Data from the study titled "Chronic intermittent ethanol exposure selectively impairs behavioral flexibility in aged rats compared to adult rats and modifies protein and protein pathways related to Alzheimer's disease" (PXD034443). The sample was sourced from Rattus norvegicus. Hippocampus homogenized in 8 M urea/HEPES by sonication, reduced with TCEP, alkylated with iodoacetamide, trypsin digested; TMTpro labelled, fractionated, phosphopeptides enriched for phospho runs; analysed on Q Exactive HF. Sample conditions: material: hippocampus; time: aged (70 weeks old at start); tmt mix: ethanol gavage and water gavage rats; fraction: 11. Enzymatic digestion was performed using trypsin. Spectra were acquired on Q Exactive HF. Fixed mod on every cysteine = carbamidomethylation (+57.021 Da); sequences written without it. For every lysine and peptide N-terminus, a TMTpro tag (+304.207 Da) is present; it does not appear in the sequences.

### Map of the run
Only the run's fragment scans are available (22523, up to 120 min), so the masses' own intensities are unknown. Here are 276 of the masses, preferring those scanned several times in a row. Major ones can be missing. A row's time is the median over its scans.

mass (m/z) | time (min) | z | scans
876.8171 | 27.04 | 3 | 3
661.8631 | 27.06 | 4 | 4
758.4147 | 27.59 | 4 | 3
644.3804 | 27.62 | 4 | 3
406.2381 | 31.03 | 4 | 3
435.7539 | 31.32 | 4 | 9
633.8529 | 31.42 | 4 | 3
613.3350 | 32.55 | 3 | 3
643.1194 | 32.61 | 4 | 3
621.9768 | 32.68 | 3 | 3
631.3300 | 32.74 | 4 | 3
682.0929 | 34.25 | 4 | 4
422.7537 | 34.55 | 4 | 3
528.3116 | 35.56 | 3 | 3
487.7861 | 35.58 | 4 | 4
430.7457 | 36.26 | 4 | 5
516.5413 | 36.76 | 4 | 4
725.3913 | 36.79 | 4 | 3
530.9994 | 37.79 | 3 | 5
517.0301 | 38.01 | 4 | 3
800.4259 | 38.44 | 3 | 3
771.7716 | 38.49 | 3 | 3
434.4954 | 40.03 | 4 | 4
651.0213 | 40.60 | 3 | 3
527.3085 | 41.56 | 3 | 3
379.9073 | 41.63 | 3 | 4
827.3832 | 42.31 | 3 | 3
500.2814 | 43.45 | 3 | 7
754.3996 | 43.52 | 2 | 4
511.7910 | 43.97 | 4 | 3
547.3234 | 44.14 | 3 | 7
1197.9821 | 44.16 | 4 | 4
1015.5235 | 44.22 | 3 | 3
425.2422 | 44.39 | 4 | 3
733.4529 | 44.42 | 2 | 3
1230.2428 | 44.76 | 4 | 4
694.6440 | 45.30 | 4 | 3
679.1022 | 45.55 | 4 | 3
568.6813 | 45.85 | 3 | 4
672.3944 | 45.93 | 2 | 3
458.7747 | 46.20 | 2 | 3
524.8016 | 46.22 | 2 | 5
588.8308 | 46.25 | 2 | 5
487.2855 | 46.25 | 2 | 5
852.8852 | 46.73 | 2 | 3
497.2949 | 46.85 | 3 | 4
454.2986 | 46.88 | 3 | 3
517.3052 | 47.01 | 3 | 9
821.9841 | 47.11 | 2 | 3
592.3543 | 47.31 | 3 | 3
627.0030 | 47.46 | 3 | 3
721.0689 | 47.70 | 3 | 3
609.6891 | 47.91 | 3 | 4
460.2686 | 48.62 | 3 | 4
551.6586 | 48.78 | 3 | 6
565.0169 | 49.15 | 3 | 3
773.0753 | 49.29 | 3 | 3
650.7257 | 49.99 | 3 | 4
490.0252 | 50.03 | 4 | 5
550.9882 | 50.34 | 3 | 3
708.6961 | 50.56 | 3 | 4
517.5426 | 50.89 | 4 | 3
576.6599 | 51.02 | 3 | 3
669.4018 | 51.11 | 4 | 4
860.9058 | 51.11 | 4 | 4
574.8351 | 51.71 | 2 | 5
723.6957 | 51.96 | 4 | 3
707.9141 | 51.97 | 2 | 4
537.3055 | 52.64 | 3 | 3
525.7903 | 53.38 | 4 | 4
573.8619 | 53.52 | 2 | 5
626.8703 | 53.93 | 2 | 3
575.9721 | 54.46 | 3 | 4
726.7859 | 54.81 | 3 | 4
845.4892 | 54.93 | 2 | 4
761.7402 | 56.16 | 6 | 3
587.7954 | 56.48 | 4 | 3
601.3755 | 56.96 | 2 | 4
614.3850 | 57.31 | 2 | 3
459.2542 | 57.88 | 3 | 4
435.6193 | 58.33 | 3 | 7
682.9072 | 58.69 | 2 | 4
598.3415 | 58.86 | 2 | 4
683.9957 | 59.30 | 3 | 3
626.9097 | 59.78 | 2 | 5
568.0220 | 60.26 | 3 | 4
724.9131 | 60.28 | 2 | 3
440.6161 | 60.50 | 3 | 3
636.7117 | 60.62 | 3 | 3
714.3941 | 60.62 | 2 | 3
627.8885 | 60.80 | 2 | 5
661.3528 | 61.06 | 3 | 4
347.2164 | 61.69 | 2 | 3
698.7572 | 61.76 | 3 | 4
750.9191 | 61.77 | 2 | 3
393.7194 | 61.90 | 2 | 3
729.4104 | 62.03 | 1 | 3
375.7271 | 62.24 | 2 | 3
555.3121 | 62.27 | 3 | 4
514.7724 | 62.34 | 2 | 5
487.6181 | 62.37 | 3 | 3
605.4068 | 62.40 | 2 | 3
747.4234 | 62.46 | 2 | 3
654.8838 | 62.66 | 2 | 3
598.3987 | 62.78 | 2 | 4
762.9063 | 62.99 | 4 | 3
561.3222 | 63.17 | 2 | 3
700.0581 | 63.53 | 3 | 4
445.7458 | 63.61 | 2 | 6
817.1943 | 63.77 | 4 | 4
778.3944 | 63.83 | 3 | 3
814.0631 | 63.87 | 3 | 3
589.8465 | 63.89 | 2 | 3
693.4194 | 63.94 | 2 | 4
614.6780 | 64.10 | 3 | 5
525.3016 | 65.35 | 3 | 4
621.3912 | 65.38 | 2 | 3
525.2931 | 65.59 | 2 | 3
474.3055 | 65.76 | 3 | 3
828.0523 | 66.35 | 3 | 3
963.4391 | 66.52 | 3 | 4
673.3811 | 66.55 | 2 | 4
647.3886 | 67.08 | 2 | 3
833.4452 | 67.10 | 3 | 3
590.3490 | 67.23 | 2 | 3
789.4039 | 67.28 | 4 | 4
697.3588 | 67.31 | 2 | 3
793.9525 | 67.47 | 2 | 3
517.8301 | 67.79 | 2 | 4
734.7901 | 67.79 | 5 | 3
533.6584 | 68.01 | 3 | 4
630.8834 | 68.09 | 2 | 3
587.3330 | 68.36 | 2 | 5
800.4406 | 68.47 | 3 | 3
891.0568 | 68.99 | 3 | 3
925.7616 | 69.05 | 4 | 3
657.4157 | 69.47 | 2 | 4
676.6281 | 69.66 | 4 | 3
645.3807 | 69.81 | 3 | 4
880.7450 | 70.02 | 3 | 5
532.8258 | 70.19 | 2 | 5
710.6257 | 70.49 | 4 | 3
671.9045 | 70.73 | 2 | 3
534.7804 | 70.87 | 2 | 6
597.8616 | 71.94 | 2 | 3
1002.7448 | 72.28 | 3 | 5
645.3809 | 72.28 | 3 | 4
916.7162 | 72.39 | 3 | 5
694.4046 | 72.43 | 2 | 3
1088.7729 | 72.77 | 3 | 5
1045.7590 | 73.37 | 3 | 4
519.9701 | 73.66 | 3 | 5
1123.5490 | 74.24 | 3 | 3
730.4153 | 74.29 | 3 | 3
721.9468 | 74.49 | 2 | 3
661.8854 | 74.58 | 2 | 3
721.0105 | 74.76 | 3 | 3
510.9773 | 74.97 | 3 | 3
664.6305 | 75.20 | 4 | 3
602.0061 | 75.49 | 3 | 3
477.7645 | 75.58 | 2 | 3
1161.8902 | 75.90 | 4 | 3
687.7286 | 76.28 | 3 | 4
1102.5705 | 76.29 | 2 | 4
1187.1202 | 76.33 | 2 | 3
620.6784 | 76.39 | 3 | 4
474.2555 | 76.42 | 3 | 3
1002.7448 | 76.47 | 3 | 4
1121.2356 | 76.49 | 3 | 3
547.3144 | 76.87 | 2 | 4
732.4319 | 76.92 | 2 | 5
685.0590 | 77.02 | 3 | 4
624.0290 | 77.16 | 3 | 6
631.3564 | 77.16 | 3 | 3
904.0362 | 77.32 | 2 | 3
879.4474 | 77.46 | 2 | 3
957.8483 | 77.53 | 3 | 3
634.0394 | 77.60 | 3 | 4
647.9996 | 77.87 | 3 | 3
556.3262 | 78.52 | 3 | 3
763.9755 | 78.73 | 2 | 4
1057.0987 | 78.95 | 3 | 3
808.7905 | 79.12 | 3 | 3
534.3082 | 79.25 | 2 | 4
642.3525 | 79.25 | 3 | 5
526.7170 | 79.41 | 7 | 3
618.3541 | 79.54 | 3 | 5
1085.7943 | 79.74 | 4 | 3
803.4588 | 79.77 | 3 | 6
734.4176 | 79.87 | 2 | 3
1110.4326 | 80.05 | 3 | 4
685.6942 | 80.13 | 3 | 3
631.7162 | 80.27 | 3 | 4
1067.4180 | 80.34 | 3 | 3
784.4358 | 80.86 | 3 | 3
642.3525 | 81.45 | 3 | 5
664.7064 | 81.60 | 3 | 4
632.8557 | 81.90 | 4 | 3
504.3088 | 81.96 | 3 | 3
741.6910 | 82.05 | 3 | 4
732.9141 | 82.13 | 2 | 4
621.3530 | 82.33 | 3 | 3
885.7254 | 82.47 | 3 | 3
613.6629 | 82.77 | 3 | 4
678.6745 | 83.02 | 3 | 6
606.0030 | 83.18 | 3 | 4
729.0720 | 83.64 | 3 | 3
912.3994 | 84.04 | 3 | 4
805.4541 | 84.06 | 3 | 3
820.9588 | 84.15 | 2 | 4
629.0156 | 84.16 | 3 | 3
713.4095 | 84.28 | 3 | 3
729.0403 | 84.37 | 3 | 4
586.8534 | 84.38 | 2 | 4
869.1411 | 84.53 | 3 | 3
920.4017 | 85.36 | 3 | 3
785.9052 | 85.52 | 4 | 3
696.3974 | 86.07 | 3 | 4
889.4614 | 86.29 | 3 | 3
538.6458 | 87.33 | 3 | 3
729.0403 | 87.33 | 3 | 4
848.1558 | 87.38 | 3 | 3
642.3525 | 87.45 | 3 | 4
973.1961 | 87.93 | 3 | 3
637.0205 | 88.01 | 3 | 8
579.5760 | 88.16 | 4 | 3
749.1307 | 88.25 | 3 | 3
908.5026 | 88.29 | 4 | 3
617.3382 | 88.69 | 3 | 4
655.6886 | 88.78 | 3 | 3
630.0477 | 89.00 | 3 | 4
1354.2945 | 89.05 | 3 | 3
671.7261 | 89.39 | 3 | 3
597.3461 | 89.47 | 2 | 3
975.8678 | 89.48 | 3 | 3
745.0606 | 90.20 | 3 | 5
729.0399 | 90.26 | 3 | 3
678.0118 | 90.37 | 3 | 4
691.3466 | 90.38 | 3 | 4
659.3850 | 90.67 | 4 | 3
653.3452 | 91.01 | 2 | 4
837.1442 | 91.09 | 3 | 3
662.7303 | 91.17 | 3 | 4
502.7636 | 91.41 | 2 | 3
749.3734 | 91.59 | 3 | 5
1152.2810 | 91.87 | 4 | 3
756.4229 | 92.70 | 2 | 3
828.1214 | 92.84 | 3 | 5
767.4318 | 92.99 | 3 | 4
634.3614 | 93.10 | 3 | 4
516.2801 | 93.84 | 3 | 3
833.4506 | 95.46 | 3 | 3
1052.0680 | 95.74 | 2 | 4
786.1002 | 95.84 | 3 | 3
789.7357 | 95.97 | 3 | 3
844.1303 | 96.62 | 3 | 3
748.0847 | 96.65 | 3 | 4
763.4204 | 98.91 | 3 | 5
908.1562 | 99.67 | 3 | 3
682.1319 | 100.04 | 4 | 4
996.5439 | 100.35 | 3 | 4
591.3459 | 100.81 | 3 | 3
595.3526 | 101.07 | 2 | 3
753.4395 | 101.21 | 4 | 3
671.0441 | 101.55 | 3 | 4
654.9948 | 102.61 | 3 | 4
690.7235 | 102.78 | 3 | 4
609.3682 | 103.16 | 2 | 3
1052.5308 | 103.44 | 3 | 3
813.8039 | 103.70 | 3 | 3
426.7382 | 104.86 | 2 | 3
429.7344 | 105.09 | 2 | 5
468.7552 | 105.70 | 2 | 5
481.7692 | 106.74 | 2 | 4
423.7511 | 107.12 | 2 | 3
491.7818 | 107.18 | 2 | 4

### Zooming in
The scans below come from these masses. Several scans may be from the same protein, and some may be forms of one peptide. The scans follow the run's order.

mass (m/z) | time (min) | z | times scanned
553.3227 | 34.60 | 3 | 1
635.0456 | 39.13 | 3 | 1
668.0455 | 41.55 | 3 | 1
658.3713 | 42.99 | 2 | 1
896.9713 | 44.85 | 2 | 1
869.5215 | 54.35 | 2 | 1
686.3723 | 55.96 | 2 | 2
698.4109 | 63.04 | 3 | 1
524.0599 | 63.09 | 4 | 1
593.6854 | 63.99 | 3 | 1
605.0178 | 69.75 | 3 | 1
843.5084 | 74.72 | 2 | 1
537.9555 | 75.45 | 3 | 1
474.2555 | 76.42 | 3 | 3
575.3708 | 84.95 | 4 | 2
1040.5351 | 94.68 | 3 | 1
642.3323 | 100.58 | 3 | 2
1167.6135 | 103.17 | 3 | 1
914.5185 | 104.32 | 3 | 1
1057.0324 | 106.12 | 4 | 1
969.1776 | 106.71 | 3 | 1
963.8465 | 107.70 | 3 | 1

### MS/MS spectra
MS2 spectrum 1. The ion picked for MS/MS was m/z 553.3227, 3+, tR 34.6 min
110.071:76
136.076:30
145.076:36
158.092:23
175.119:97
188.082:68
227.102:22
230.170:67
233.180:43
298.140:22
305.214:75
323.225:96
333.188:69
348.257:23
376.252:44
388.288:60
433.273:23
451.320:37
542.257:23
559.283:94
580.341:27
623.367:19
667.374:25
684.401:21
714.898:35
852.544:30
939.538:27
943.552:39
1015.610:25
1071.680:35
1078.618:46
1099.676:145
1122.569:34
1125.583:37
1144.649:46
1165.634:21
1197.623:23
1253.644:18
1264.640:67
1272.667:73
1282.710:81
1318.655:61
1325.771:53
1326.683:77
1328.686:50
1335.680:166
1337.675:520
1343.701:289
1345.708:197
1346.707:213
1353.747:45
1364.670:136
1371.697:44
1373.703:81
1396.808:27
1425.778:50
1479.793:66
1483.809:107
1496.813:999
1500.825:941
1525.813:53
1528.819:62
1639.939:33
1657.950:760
Peptide matches:
1. AGFSKPEASR 90%
Ion assignments: prec at 1657.950, b5 at 1099.676, y1 at 175.119, y5 at 559.283, y9 at 1282.710, cleaved tag at 305.214, y3 at 333.188, b7 at 1325.771, y7 at 1078.618, b1 at 376.252, a5 at 1071.680, b3 at 580.341, b8 at 1396.808, b4 at 667.374, y1-NH3 at 158.092, a1 at 348.257, b2 at 433.273, y5-NH3 at 542.257

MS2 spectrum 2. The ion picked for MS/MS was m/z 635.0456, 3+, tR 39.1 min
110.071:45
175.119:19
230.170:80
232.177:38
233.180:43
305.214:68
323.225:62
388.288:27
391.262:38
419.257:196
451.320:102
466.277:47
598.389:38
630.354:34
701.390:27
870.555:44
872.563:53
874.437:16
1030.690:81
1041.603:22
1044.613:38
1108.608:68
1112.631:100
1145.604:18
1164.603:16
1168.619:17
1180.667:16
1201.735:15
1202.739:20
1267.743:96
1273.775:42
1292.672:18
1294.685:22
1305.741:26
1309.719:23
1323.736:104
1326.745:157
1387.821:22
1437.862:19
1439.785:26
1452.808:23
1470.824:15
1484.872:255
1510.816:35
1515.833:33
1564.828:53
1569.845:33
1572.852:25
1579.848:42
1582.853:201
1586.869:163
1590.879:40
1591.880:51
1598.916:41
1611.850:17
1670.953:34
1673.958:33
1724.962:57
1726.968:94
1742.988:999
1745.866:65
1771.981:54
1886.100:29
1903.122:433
Peptide matches:
1. NPNAGDKFK 99%
Ion assignments: prec at 1903.122, y8 at 1484.872, b1 at 419.257, y1 at 451.320, y3 at 1030.690, cleaved tag at 305.214, y6 at 1273.775, a1 at 391.262, y2 at 598.389, b3 at 630.354, b4 at 701.390, b7 at 1305.741, b8 at 1452.808, y7 at 1387.821, y5 at 1202.739

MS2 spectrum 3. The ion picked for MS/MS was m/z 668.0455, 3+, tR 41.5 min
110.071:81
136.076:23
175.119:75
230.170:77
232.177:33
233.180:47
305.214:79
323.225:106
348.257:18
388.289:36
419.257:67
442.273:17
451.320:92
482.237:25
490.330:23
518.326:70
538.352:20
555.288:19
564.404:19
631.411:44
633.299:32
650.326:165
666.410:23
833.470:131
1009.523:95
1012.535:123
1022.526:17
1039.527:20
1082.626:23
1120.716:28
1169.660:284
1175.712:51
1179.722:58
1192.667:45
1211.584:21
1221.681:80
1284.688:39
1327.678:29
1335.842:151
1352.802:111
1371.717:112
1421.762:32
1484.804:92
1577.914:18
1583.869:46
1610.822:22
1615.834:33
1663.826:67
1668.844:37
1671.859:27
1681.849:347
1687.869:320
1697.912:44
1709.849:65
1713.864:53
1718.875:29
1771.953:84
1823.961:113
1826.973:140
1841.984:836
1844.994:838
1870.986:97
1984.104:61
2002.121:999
Peptide matches:
1. NVLSDSKPAGYSR 99%
Ion assignments: prec at 2002.121, y8 at 1169.660, y6 at 650.326, b5 at 833.470, y10 at 1371.717, b7 at 1352.802, y11 at 1484.804, cleaved tag at 305.214, y1 at 175.119, b2 at 518.326, b1 at 419.257, y12 at 1583.869, b3 at 631.411, y9 at 1284.688, y6-NH3 at 633.299, y4 at 482.237, y7 at 1082.626, imm. Y at 136.076, a2 at 490.330, b10 at 1577.914

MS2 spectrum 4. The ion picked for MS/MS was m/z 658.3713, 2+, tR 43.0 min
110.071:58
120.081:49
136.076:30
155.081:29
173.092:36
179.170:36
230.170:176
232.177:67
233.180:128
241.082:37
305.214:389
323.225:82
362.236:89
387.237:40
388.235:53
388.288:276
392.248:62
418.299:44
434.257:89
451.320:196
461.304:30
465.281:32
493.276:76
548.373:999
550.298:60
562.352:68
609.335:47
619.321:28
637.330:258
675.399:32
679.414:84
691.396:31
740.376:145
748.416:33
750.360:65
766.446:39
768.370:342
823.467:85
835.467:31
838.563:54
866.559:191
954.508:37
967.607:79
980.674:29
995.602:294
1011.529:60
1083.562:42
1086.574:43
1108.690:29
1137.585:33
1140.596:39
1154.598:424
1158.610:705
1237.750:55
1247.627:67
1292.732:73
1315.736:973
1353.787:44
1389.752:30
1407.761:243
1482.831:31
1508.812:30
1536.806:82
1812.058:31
Peptide matches:
1. GMGSMPK 99%
Ion assignments: y2 at 548.373, prec at 1315.736, cleaved tag at 305.214, b5 at 768.370, b4 at 637.330, y1 at 451.320, a5 at 740.376, b1 at 362.236, y5 at 823.467, y3 at 679.414, b2 at 493.276, b5-H2O at 750.360, b3 at 550.298, a4 at 609.335, y4 at 766.446, y6 at 954.508, a2 at 465.281, b4-H2O at 619.321

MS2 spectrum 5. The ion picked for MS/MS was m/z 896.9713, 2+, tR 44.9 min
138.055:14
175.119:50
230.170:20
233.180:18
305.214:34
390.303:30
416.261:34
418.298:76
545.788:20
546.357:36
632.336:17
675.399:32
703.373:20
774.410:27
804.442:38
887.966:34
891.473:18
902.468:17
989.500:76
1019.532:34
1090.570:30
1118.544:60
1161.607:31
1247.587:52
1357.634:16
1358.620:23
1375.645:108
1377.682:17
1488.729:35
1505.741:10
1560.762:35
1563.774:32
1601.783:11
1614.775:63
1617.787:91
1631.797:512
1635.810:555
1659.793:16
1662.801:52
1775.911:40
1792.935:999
Peptide matches:
1. LQEESQAASEQLR 99%
Ion assignments: prec at 1792.935, y12 at 1375.645, y9 at 989.500, b1 at 418.298, y10 at 1118.544, y11 at 1247.587, y1 at 175.119, b4 at 804.442, b2 at 546.357, y3 at 416.261, prec-H2O++ at 887.966, cleaved tag at 305.214, b6 at 1019.532, b3 at 675.399, b8 at 1161.607, a1 at 390.303, b7 at 1090.570, y7 at 774.410, y12-NH3 at 1358.620, y6 at 703.373, b5 at 891.473, y8 at 902.468, y5 at 632.336, b10 at 1377.682, y12-H2O at 1357.634, b12-NH3 at 1601.783, b11 at 1505.741

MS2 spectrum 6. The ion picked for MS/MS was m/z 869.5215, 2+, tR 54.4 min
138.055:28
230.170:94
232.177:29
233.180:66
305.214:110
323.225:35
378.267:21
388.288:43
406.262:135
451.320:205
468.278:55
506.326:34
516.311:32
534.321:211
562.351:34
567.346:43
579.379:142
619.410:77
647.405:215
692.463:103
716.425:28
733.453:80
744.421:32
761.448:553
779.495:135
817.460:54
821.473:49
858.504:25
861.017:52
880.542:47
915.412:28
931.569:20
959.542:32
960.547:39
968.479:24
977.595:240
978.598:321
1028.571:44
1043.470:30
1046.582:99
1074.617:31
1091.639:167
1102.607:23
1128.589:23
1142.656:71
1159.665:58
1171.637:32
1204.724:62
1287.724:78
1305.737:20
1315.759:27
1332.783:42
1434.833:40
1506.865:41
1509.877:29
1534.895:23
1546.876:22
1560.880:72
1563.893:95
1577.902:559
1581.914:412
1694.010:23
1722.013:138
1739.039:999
Peptide matches:
1. TQLNPTSLQK 99%
Ion assignments: b4 at 761.448, y6 at 977.595, b3 at 647.405, b2 at 534.321, y1 at 451.320, y7 at 1091.639, y2 at 579.379, b1 at 406.262, y4 at 779.495, cleaved tag at 305.214, y3 at 692.463, b7 at 1046.582, a4 at 733.453, b9 at 1287.724, a3 at 619.410, y8 at 1204.724, b8 at 1159.665, y5 at 880.542, b7-H2O at 1028.571, y9 at 1332.783, a2 at 506.326, y2-NH3 at 562.351, b2-H2O at 516.311, b6 at 959.542, b4-NH3 at 744.421, y7-NH3 at 1074.617, y9-NH3 at 1315.759, b5 at 858.504, a1 at 378.267

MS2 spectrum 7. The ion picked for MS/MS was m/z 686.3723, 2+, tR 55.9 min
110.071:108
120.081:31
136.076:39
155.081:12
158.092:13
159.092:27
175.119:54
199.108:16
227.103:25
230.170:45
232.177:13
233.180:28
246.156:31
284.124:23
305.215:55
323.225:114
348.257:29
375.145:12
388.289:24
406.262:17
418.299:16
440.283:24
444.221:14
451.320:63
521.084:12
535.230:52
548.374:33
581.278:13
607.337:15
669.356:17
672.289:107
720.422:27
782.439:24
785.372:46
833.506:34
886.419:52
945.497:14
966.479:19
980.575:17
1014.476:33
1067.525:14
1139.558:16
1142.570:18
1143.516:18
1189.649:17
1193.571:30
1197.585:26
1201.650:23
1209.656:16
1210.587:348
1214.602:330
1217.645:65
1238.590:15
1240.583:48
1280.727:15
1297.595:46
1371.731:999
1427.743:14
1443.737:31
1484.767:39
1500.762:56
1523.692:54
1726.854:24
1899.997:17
Peptide matches:
1. TNSILFCGR 90%
Ion assignments: prec at 1371.731, cleaved tag at 305.215, y1 at 175.119, b5 at 833.506, imm. F at 120.081, b4 at 720.422, y8 at 966.479, b1 at 406.262, b6 at 980.575, b3 at 607.337, y1-NH3 at 158.092, y3-NH3 at 375.145

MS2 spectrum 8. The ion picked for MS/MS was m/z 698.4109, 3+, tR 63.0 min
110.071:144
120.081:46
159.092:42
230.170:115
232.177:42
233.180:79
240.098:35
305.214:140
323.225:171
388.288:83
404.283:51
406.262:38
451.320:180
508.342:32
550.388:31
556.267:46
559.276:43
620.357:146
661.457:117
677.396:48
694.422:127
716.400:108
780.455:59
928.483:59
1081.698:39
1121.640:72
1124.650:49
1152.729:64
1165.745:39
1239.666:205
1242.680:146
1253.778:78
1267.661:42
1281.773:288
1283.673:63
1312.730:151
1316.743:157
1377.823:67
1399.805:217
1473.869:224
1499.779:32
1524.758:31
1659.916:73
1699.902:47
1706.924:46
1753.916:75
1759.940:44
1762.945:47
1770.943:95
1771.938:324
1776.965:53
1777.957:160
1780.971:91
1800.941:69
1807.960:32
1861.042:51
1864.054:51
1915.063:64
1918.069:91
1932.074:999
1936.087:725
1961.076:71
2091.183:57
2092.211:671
Peptide matches:
1. TVDLKPDWGK and a sodium ion in place of a proton (+21.982 Da), position not fixed by the fragments 40%
Ion assignments: y7 at 1473.869, b7 at 1399.805, y1 at 451.320, b3 at 620.357, cleaved tag at 305.214, y3 at 694.422, y5 at 928.483, y3-NH3 at 677.396, imm. W at 159.092, b5 at 1165.745, b1 at 406.262, y2 at 508.342

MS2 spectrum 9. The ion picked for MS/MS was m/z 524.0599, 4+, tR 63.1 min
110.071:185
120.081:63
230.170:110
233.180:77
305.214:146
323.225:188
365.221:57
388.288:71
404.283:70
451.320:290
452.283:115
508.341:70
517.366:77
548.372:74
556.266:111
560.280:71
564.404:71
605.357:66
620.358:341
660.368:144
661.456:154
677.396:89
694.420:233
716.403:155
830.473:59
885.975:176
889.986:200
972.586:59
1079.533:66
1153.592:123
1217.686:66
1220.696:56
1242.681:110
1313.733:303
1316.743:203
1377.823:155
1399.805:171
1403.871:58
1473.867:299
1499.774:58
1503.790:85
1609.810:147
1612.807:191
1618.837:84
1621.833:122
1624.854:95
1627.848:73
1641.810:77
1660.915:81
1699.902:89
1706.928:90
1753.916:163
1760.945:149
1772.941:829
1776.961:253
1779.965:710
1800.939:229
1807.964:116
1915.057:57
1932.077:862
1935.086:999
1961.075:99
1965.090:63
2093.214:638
Peptide matches:
1. TVDLKPDWGK + a sodium ion in place of a proton (+21.982 Da) (site open) 40%
Ion assignments: prec at 2093.214, b3 at 620.358, y7 at 1473.867, y1 at 451.320, y3 at 694.420, b7 at 1399.805, cleaved tag at 305.214, y3-NH3 at 677.396, y2 at 508.341

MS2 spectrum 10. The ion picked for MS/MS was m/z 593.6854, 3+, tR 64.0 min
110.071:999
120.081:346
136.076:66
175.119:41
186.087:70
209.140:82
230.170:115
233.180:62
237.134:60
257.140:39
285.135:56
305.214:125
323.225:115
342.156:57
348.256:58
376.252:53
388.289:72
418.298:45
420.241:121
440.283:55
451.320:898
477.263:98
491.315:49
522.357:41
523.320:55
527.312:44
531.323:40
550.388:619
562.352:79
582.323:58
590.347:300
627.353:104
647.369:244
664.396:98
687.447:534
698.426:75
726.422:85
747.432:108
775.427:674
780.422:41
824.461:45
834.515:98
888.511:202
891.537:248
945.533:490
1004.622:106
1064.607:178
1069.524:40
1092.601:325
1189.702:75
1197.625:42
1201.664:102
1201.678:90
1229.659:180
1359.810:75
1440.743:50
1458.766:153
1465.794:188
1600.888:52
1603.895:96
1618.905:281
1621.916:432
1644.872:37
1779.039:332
Peptide matches:
1. N[+0.9840]GLGQLGFHVK 99%
Ion assignments: imm. H at 110.071, y1 at 451.320, b5 at 775.427, y2 at 550.388, y3 at 687.447, b7 at 945.533, imm. F at 120.081, prec at 1779.039, b8 at 1092.601, b3 at 590.347, y5 at 891.537, b4 at 647.369, b6 at 888.511, b9 at 1229.659, a8 at 1064.607, cleaved tag at 305.214, b1 at 420.241, a5 at 747.432, y6 at 1004.622, a9 at 1201.664, b2 at 477.263, y4 at 834.515, internal HV-CO at 209.140, a3 at 562.352, y10 at 1359.810, y8 at 1189.702, internal GQ at 186.087, internal HV at 237.134, internal GFH at 342.156, internal FH at 285.135, internal FH-CO at 257.140

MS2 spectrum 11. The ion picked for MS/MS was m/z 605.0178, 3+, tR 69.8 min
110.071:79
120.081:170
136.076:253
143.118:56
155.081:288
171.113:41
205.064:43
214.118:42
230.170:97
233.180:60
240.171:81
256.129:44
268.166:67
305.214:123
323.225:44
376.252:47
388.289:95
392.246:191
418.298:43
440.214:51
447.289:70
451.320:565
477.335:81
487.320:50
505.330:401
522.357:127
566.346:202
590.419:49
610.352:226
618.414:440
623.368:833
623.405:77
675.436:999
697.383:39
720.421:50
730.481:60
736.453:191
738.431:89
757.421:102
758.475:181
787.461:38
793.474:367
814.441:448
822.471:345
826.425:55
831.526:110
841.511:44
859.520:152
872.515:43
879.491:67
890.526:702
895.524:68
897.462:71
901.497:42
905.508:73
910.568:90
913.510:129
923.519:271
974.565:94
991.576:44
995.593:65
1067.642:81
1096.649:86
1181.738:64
Peptide matches:
1. SILGM[+15.9949]TPGLGDK 99%
Ion assignments: b4 at 675.436, y3 at 623.368, y6 at 890.526, y1 at 451.320, b3 at 618.414, b2 at 505.330, y5 at 793.474, b5 at 822.471, internal PG at 155.081, b6 at 923.519, y2 at 566.346, b1 at 392.246, y4 at 736.453, b5-CH4SO at 758.475, b6-CH4SO at 859.520, cleaved tag at 305.214, a2 at 477.335, b6-H2O at 905.508, a6 at 895.524, internal PGL at 268.166, internal LG-CO at 143.118, internal PGLGD at 440.214, b2-H2O at 487.320, a3 at 590.419, y7 at 991.576, internal TPG at 256.129, internal GM[+15.9949] at 205.064, y6-H2O at 872.515, internal LG at 171.113

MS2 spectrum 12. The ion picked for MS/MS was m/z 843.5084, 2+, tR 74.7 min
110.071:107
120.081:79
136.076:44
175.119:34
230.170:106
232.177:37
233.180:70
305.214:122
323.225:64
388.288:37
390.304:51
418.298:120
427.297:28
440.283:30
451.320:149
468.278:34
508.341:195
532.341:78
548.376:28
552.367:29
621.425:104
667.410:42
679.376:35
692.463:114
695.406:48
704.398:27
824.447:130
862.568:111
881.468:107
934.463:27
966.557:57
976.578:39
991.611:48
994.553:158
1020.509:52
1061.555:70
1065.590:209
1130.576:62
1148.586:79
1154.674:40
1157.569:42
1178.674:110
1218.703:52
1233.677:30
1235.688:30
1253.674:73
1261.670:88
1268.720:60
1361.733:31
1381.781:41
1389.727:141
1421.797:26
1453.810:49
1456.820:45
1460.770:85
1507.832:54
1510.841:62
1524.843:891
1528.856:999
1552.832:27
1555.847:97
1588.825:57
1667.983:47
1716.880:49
Peptide matches:
1. LNYEGLAIGK 99%
Ion assignments: b7 at 1065.590, y2 at 508.341, b6 at 994.553, y1 at 451.320, b4 at 824.447, cleaved tag at 305.214, b1 at 418.298, y4 at 692.463, y6 at 862.568, b8 at 1178.674, b5 at 881.468, y3 at 621.425, b2 at 532.341, y9 at 1268.720, a6 at 966.557, a1 at 390.304, y7 at 991.611, b3 at 695.406, imm. Y at 136.076, a3 at 667.410, y8 at 1154.674, b9 at 1235.688

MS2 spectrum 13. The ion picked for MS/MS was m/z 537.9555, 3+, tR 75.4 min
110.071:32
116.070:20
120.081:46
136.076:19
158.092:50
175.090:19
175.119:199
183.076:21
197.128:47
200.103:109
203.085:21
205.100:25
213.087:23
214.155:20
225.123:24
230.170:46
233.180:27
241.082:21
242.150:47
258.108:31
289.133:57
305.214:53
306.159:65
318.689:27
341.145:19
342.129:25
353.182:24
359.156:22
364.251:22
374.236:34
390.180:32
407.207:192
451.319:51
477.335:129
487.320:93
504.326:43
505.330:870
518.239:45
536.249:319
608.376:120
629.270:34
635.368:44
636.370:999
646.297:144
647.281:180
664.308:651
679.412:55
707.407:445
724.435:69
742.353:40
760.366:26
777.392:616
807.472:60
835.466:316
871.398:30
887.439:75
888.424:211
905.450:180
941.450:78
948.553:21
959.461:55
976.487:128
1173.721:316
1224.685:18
Peptide matches:
1. SLMAQLQETMR 99%
Ion assignments: b3 at 636.370, b2 at 505.330, y5 at 664.308, y6 at 777.392, b4 at 707.407, y4 at 536.249, b5 at 835.466, y7-NH3 at 888.424, y1 at 175.119, y3 at 407.207, y5-NH3 at 647.281, y7 at 905.450, y5-H2O at 646.297, a2 at 477.335, y8 at 976.487, a3 at 608.376, internal AQ at 200.103, b2-H2O at 487.320, y7-H2O at 887.439, y2 at 306.159, a5 at 807.472, y2-NH3 at 289.133, a4 at 679.412, y8-NH3 at 959.461, cleaved tag at 305.214, y1-NH3 at 158.092, internal QL at 242.150, y4-H2O at 518.239, y3-NH3 at 390.180, internal QE at 258.108, y6-NH3 at 760.366, internal QET at 359.156, a1 at 364.251, b6 at 948.553, internal MA at 203.085, internal QL-CO at 214.155, internal MA-CO at 175.090, internal QET-H2O at 341.145

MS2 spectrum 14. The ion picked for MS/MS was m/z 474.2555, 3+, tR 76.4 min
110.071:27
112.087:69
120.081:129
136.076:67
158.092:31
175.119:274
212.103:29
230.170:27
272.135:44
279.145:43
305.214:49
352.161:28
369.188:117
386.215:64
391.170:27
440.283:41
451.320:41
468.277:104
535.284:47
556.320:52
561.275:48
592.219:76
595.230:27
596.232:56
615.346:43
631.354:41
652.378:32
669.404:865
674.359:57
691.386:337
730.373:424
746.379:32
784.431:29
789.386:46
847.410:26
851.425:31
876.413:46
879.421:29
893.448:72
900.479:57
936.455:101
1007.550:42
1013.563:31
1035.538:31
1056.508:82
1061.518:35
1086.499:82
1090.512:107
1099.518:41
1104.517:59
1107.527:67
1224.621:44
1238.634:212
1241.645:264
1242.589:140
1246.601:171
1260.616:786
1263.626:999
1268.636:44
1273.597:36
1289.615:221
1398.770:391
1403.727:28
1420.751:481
Peptide matches:
1. YFDLGLPNR plus a sodium ion in place of a proton (+21.982 Da), site not determined 90%
Ion assignments: y6 at 669.404, prec at 1420.751, y1 at 175.119, imm. F at 120.081, y3-NH3 at 369.188, b1 at 468.277, y8-NH3 at 936.455, imm. R-NH3 at 112.087, imm. Y at 136.076, y3 at 386.215, y5 at 556.320, cleaved tag at 305.214, y7-NH3 at 789.386, y2-NH3 at 272.135, b2 at 615.346, a6 at 1007.550, a1 at 440.283, y6-NH3 at 652.378, b6 at 1035.538, y1-NH3 at 158.092

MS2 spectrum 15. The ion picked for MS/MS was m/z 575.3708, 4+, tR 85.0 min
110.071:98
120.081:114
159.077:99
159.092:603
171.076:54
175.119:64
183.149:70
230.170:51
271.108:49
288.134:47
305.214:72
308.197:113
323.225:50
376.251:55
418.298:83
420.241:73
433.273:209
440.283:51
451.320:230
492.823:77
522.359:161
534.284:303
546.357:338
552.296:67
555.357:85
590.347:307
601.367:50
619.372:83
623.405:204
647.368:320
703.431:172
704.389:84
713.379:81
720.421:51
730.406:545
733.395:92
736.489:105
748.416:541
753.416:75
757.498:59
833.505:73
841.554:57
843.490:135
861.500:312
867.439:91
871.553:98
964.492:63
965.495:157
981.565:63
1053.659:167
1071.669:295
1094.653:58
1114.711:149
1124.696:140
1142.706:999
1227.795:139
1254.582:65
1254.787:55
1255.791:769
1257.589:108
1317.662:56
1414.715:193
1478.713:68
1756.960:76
Peptide matches:
1. DNIGLVLLLQPKIPR isolated at M+1 95%
Ion assignments: b8 at 1142.706, b9 at 1255.791, b3 at 647.368, b2 at 534.284, b14-NH3++ at 1053.659, a8 at 1114.711, b8-H2O at 1124.696, a9 at 1227.795, b4 at 704.389, a3 at 619.372, b1 at 420.241, cleaved tag at 305.214, y1 at 175.119

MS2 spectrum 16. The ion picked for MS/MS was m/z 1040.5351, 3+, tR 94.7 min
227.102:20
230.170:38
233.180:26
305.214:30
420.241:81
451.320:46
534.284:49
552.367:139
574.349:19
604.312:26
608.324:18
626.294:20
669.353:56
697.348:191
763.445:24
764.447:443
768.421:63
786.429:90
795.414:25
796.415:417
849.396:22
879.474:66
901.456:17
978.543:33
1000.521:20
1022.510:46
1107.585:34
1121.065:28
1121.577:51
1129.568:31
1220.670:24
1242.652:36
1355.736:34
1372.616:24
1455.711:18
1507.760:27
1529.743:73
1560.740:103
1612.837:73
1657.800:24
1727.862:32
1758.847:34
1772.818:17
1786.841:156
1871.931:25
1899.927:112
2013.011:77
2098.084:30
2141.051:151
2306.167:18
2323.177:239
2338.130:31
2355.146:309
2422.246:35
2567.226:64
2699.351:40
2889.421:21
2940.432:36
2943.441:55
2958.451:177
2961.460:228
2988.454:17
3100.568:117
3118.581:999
Peptide matches:
1. DNYVPEVSALDQEIIEVDPDTK and a sodium ion in place of a proton (+21.982 Da), position not fixed by the fragments 90%
Ion assignments: y4 at 764.447, b4 at 796.415, b3 at 697.348, b13 at 1786.841, y2 at 552.367, b14 at 1899.927, b1 at 420.241, b15 at 2013.011, y11 at 1612.837, y5 at 879.474, a4 at 768.421, a3 at 669.353, b7 at 1121.577, b2 at 534.284, b6 at 1022.510, y1 at 451.320, y7 at 1107.585, a13 at 1758.847, y6 at 978.543, y12 at 1727.862, b18-H2O at 2338.130, cleaved tag at 305.214, y16 at 2098.084, b11 at 1507.760, a14 at 1871.931, y8 at 1220.670, y18-H2O at 2306.167

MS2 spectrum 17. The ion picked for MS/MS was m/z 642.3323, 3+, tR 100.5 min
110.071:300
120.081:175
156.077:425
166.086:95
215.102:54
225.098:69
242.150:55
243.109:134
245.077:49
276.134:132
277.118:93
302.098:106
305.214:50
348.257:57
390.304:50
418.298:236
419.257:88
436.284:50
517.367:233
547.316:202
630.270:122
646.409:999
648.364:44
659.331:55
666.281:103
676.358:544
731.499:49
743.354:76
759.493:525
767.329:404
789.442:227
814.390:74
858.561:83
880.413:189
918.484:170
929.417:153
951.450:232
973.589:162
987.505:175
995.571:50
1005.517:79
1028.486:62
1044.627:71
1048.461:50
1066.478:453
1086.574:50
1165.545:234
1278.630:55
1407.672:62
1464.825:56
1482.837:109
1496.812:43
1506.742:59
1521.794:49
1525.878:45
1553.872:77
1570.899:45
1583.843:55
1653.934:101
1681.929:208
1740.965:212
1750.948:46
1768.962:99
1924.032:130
Peptide matches:
1. NQELESVDEGLLQF 99%
Ion assignments: b3 at 676.358, b4 at 789.442, b2 at 547.316, b6-H2O at 987.505, imm. F at 120.081, b5 at 918.484, y2-H2O at 276.134, internal DEG at 302.098, y1 at 166.086, y2-NH3 at 277.118, b1 at 419.257, b6 at 1005.517, y13 at 1506.742, b3-NH3 at 659.331, b7-H2O at 1086.574, cleaved tag at 305.214, a3 at 648.364

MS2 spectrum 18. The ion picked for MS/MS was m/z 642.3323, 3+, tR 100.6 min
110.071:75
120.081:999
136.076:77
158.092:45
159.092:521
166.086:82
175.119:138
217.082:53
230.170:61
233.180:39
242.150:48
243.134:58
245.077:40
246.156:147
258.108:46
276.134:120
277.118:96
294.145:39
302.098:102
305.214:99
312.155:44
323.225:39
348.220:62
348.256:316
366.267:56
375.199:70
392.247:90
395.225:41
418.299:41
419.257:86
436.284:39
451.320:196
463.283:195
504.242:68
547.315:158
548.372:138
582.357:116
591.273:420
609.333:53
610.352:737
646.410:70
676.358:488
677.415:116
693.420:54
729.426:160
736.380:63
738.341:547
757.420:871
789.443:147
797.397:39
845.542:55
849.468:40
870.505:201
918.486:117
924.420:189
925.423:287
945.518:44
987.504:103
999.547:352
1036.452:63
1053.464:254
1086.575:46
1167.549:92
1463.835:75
Same precursor as scan 17 and at about the same time. Recurring here: scan 17's b1, b2, b3, b4, b5 and y1.
Peptide matches:
1. NQELESVDEGLLQF 99%
Ion assignments: imm. F at 120.081, b3 at 676.358, b2 at 547.315, b4 at 789.443, y2-H2O at 276.134, b5 at 918.486, b6-H2O at 987.504, internal DEG at 302.098, cleaved tag at 305.214, y2-NH3 at 277.118, b1 at 419.257, y1 at 166.086, b7-H2O at 1086.575, y2 at 294.145

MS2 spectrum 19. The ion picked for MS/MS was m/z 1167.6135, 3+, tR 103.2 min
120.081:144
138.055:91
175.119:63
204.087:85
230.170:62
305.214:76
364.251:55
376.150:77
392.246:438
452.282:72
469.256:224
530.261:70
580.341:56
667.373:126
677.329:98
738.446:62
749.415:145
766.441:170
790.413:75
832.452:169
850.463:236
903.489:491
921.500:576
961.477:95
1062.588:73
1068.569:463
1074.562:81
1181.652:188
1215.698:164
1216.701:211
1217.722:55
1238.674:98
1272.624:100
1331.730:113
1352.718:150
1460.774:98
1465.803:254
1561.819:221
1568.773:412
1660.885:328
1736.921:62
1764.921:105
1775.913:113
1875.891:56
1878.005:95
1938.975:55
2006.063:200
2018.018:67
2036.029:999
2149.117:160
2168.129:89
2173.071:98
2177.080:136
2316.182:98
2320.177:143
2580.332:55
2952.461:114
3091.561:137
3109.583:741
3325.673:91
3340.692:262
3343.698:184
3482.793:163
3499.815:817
Peptide matches:
1. SPPYTAFLGNLPYDVTEDSIKDFFR 99%
Ion assignments: y14 at 2036.029, y24 at 3109.583, b6 at 921.500, b6-H2O at 903.489, b7 at 1068.569, b1 at 392.246, y11 at 1660.885, b11 at 1465.803, b5 at 850.463, y3 at 469.256, y10 at 1561.819, y7 at 1216.701, b8 at 1181.652, b5-H2O at 832.452, y15 at 2149.117, b10 at 1352.718, b4 at 749.415, imm. F at 120.081, y17 at 2320.177, y24-H2O at 3091.561, y8 at 1331.730, y12 at 1775.913, b9 at 1238.674, y9 at 1460.774, internal PPYTAF at 677.329, y13-NH3++ at 961.477, internal PYD at 376.150, cleaved tag at 305.214, internal PPYTA at 530.261, y14-H2O at 2018.018, y1 at 175.119, y19 at 2580.332, a1 at 364.251, y13 at 1938.975

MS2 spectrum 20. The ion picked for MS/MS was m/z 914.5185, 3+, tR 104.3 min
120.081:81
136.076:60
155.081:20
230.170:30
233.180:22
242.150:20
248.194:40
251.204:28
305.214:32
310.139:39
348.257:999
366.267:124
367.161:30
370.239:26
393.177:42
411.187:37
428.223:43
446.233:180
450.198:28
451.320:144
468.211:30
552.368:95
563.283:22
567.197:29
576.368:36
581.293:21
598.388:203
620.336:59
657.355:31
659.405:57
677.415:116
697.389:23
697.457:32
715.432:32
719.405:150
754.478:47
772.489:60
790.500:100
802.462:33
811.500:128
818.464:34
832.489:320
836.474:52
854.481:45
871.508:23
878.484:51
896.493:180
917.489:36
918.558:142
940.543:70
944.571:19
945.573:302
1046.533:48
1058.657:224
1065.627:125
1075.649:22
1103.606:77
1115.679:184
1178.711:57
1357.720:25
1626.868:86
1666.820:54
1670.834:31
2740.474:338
Peptide matches:
1. WEVLIIGPPDTLYEGGVFK 99%
Ion assignments: b4 at 832.489, b5 at 945.573, b6 at 1058.657, y2 at 598.388, b7 at 1115.679, b3 at 719.405, y1 at 451.320, y5 at 811.500, y12 at 1626.868, imm. F at 120.081, y7 at 1103.606, y6 at 940.543, imm. Y at 136.076, b2 at 620.336, y4 at 754.478, internal PPD at 310.139, internal PPDT at 411.187, cleaved tag at 305.214, y3 at 697.457, internal GPPD at 367.161

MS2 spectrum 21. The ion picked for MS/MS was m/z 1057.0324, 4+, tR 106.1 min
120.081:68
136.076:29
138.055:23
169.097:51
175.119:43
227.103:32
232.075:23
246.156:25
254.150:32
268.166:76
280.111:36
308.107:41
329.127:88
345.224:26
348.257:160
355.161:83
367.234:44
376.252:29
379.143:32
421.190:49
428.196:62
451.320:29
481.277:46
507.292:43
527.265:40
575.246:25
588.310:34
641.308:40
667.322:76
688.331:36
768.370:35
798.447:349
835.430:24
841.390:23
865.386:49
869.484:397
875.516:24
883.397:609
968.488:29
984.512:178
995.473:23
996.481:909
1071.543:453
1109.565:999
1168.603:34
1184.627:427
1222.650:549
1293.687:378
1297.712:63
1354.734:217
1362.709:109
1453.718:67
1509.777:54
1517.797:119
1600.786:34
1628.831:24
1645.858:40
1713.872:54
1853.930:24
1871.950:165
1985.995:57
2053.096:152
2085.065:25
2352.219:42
Peptide matches:
1. AMCTDLLLACFICPAVVNPEQYGIISDAPINEVAR 99%
Ion assignments: b7 at 1109.565, b6 at 996.481, b5 at 883.397, b8 at 1222.650, y10 at 1071.543, y11 at 1184.627, y8 at 869.484, b9 at 1293.687, y7 at 798.447, y13 at 1354.734, y9 at 984.512, y17 at 1871.950, a1 at 348.257, y14 at 1517.797, internal CPA at 329.127, internal PEQ at 355.161, internal PAV at 268.166, b3 at 667.322, imm. F at 120.081, b10 at 1453.718, y12 at 1297.712, internal CPAV at 428.196, y18 at 1985.995, b12 at 1713.872, internal PA at 169.097, internal CFI at 421.190, b5-H2O at 865.386, internal PAVVN at 481.277, internal PAVV at 367.234, y1 at 175.119, b2 at 507.292, y22 at 2352.219, internal CF at 308.107, y10-H2O++ at 527.265, y15 at 1645.858, internal PEQYGI at 688.331, internal CF-CO at 280.111, b4 at 768.370, b11 at 1600.786, y5 at 588.310, internal PE at 227.103, internal ACF at 379.143, b1 at 376.252, imm. Y at 136.076, a6 at 968.488, y3 at 345.224, internal PEQYG at 575.246, y19 at 2085.065, y2 at 246.156, y15-NH3 at 1628.831, y17-H2O at 1853.930, internal AC at 232.075

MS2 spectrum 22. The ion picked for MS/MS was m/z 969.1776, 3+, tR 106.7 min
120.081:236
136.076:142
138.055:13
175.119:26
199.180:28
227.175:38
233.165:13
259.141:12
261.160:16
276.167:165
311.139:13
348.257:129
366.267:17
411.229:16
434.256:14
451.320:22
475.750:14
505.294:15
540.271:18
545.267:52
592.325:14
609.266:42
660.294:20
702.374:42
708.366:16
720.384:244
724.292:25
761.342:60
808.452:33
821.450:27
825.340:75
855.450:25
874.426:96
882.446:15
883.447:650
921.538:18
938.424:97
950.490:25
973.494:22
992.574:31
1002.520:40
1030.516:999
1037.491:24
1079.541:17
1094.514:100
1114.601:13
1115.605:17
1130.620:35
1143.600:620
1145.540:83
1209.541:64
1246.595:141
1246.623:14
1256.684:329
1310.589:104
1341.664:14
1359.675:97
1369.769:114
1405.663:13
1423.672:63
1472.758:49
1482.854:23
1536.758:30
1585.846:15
Peptide matches:
1. EASQYFILLILTDGVITDM[+15.9949]ADTR 99%
Ion assignments: b6 at 1030.516, b5 at 883.447, b7 at 1143.600, b8 at 1256.684, b4 at 720.384, imm. F at 120.081, y2 at 276.167, imm. Y at 136.076, y12-CH4SO at 1246.595, b9 at 1369.769, y12 at 1310.589, y10 at 1094.514, y8 at 938.424, y13-CH4SO at 1359.675, y8-CH4SO at 874.426, y11-CH4SO at 1145.540, y7 at 825.340, y11 at 1209.541, y13 at 1423.672, y7-CH4SO at 761.342, y5-CH4SO at 545.267, y14-CH4SO at 1472.758, b4-H2O at 702.374, y5 at 609.266, a6 at 1002.520, internal IL at 227.175, y14 at 1536.758, internal IL-CO at 199.180, y1 at 175.119, y6 at 724.292, a5 at 855.450, y9 at 1037.491, b10 at 1482.854, y9-CH4SO at 973.494, y6-CH4SO at 660.294, a7 at 1115.605, internal FI at 261.160, y15-CH4SO at 1585.846, b2 at 505.294, b3 at 592.325, b1 at 434.256, internal FI-CO at 233.165, y13-H2O at 1405.663, internal YF at 311.139, y2-NH3 at 259.141

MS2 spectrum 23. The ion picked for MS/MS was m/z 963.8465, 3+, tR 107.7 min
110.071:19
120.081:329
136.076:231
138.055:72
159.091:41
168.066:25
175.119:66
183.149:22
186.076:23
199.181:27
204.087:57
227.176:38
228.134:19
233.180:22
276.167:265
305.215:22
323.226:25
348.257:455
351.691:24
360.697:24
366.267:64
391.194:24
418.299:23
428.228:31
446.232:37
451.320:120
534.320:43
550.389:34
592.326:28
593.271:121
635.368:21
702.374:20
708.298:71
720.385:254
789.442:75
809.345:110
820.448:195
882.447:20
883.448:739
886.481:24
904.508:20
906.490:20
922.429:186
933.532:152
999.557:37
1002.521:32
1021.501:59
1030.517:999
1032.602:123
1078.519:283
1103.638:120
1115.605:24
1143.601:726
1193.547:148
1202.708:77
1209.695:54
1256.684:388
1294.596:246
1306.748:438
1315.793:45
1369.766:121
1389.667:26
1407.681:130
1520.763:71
Relative to scan 22, the neutral mass is about 15.99 Da lighter. Shared peaks include scan 22's b4, b5, b6, b7, b8, b9, y1 and y2. Moved by the same mass: that scan's y5 to 593.271, y6 to 708.298, y7 to 809.345, y8 to 922.429, y9 to 1021.501.
Peptide matches:
1. EASQYFILLILTDGVITDMADTR 99%
Ion assignments: b6 at 1030.517, b5 at 883.448, b7 at 1143.601, b8 at 1256.684, imm. F at 120.081, y10 at 1078.519, y2 at 276.167, b4 at 720.385, y12 at 1294.596, imm. Y at 136.076, y8 at 922.429, y11 at 1193.547, y13 at 1407.681, y5 at 593.271, b9 at 1369.766, y7 at 809.345, y6 at 708.298, y14 at 1520.763, y1 at 175.119, y9 at 1021.501, internal IL at 227.176, a6 at 1002.521, b3 at 592.326, internal IL-CO at 199.181, y13-H2O at 1389.667, a7 at 1115.605, y3 at 391.194, cleaved tag at 305.215, b4-H2O at 702.374

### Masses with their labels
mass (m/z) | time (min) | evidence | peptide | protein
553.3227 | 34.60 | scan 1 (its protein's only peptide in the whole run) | AGFSKPEASR | Ndufv3 (rests on one peptide)
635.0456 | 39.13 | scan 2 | NPNAGDKFK | Dnaja2
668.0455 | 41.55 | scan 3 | NVLSDSKPAGYSR | Coro1b
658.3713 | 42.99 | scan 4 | GMGSMPK | Coro1b
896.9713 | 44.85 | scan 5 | LQEESQAASEQLR | Sipa1l3
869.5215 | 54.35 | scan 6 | TQLNPTSLQK | Mark3 (or a close relative)
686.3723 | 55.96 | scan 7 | TNSILFCGR | Serpinb9
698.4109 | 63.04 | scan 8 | TVDLKPDWGK with a sodium ion in place of a proton (+21.982 Da) (unlocalised) (only a guess) | Stip1, if the peptide is right
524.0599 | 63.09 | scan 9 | TVDLKPDWGK and a sodium ion in place of a proton (+21.982 Da), position not fixed by the fragments (only a guess) | Stip1, if the peptide is right
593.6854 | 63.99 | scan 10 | N[+0.9840]GLGQLGFHVK | Sipa1l3
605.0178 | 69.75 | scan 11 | SILGM[+15.9949]TPGLGDK | Glud1
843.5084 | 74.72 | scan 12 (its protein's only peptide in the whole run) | LNYEGLAIGK | Angel2 (rests on one peptide)
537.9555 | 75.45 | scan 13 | SLMAQLQETMR | Gapvd1
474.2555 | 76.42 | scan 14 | YFDLGLPNR and a sodium ion in place of a proton (+21.982 Da), position not fixed by the fragments | Idh2
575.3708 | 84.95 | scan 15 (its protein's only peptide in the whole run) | DNIGLVLLLQPKIPR isolated at M+1 | Angel2 (rests on one peptide)
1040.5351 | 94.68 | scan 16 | DNYVPEVSALDQEIIEVDPDTK + a sodium ion in place of a proton (+21.982 Da) (site open) | Rps17
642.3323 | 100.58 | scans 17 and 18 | NQELESVDEGLLQF | Rab3gap2
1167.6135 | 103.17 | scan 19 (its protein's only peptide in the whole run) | SPPYTAFLGNLPYDVTEDSIKDFFR | Eif4b (rests on one peptide)
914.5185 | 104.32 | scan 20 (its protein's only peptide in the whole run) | WEVLIIGPPDTLYEGGVFK | Ube2g1 (rests on one peptide)
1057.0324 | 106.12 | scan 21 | AMCTDLLLACFICPAVVNPEQYGIISDAPINEVAR | Gapvd1
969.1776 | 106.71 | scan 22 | EASQYFILLILTDGVITDM[+15.9949]ADTR | Cpne4
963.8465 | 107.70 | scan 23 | EASQYFILLILTDGVITDMADTR | Cpne4

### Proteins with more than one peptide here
- Scans 3 and 4: 2 peptides of Coronin-1B (Coro1b, O89046). These scans cover residues 318-324 and 410-422 of its 484 residues.
- Scans 5 and 10: 2 peptides of Signal-induced proliferation-associated 1 like 3 (Sipa1l3, F1LYG2). These scans cover residues 966-976 and 1751-1763 of its 1776 residues.
- Scans 12 and 15: 2 peptides of Angel homolog 2 (Angel2, F1LT13). These scans cover residues 284-298 and 369-378 of its 544 residues.
- Scans 13 and 21: 2 peptides of GTPase activating protein and VPS9 domains 1 (Gapvd1, A0A8I5Y674). These scans cover residues 304-338 and 1155-1165 of its 1457 residues.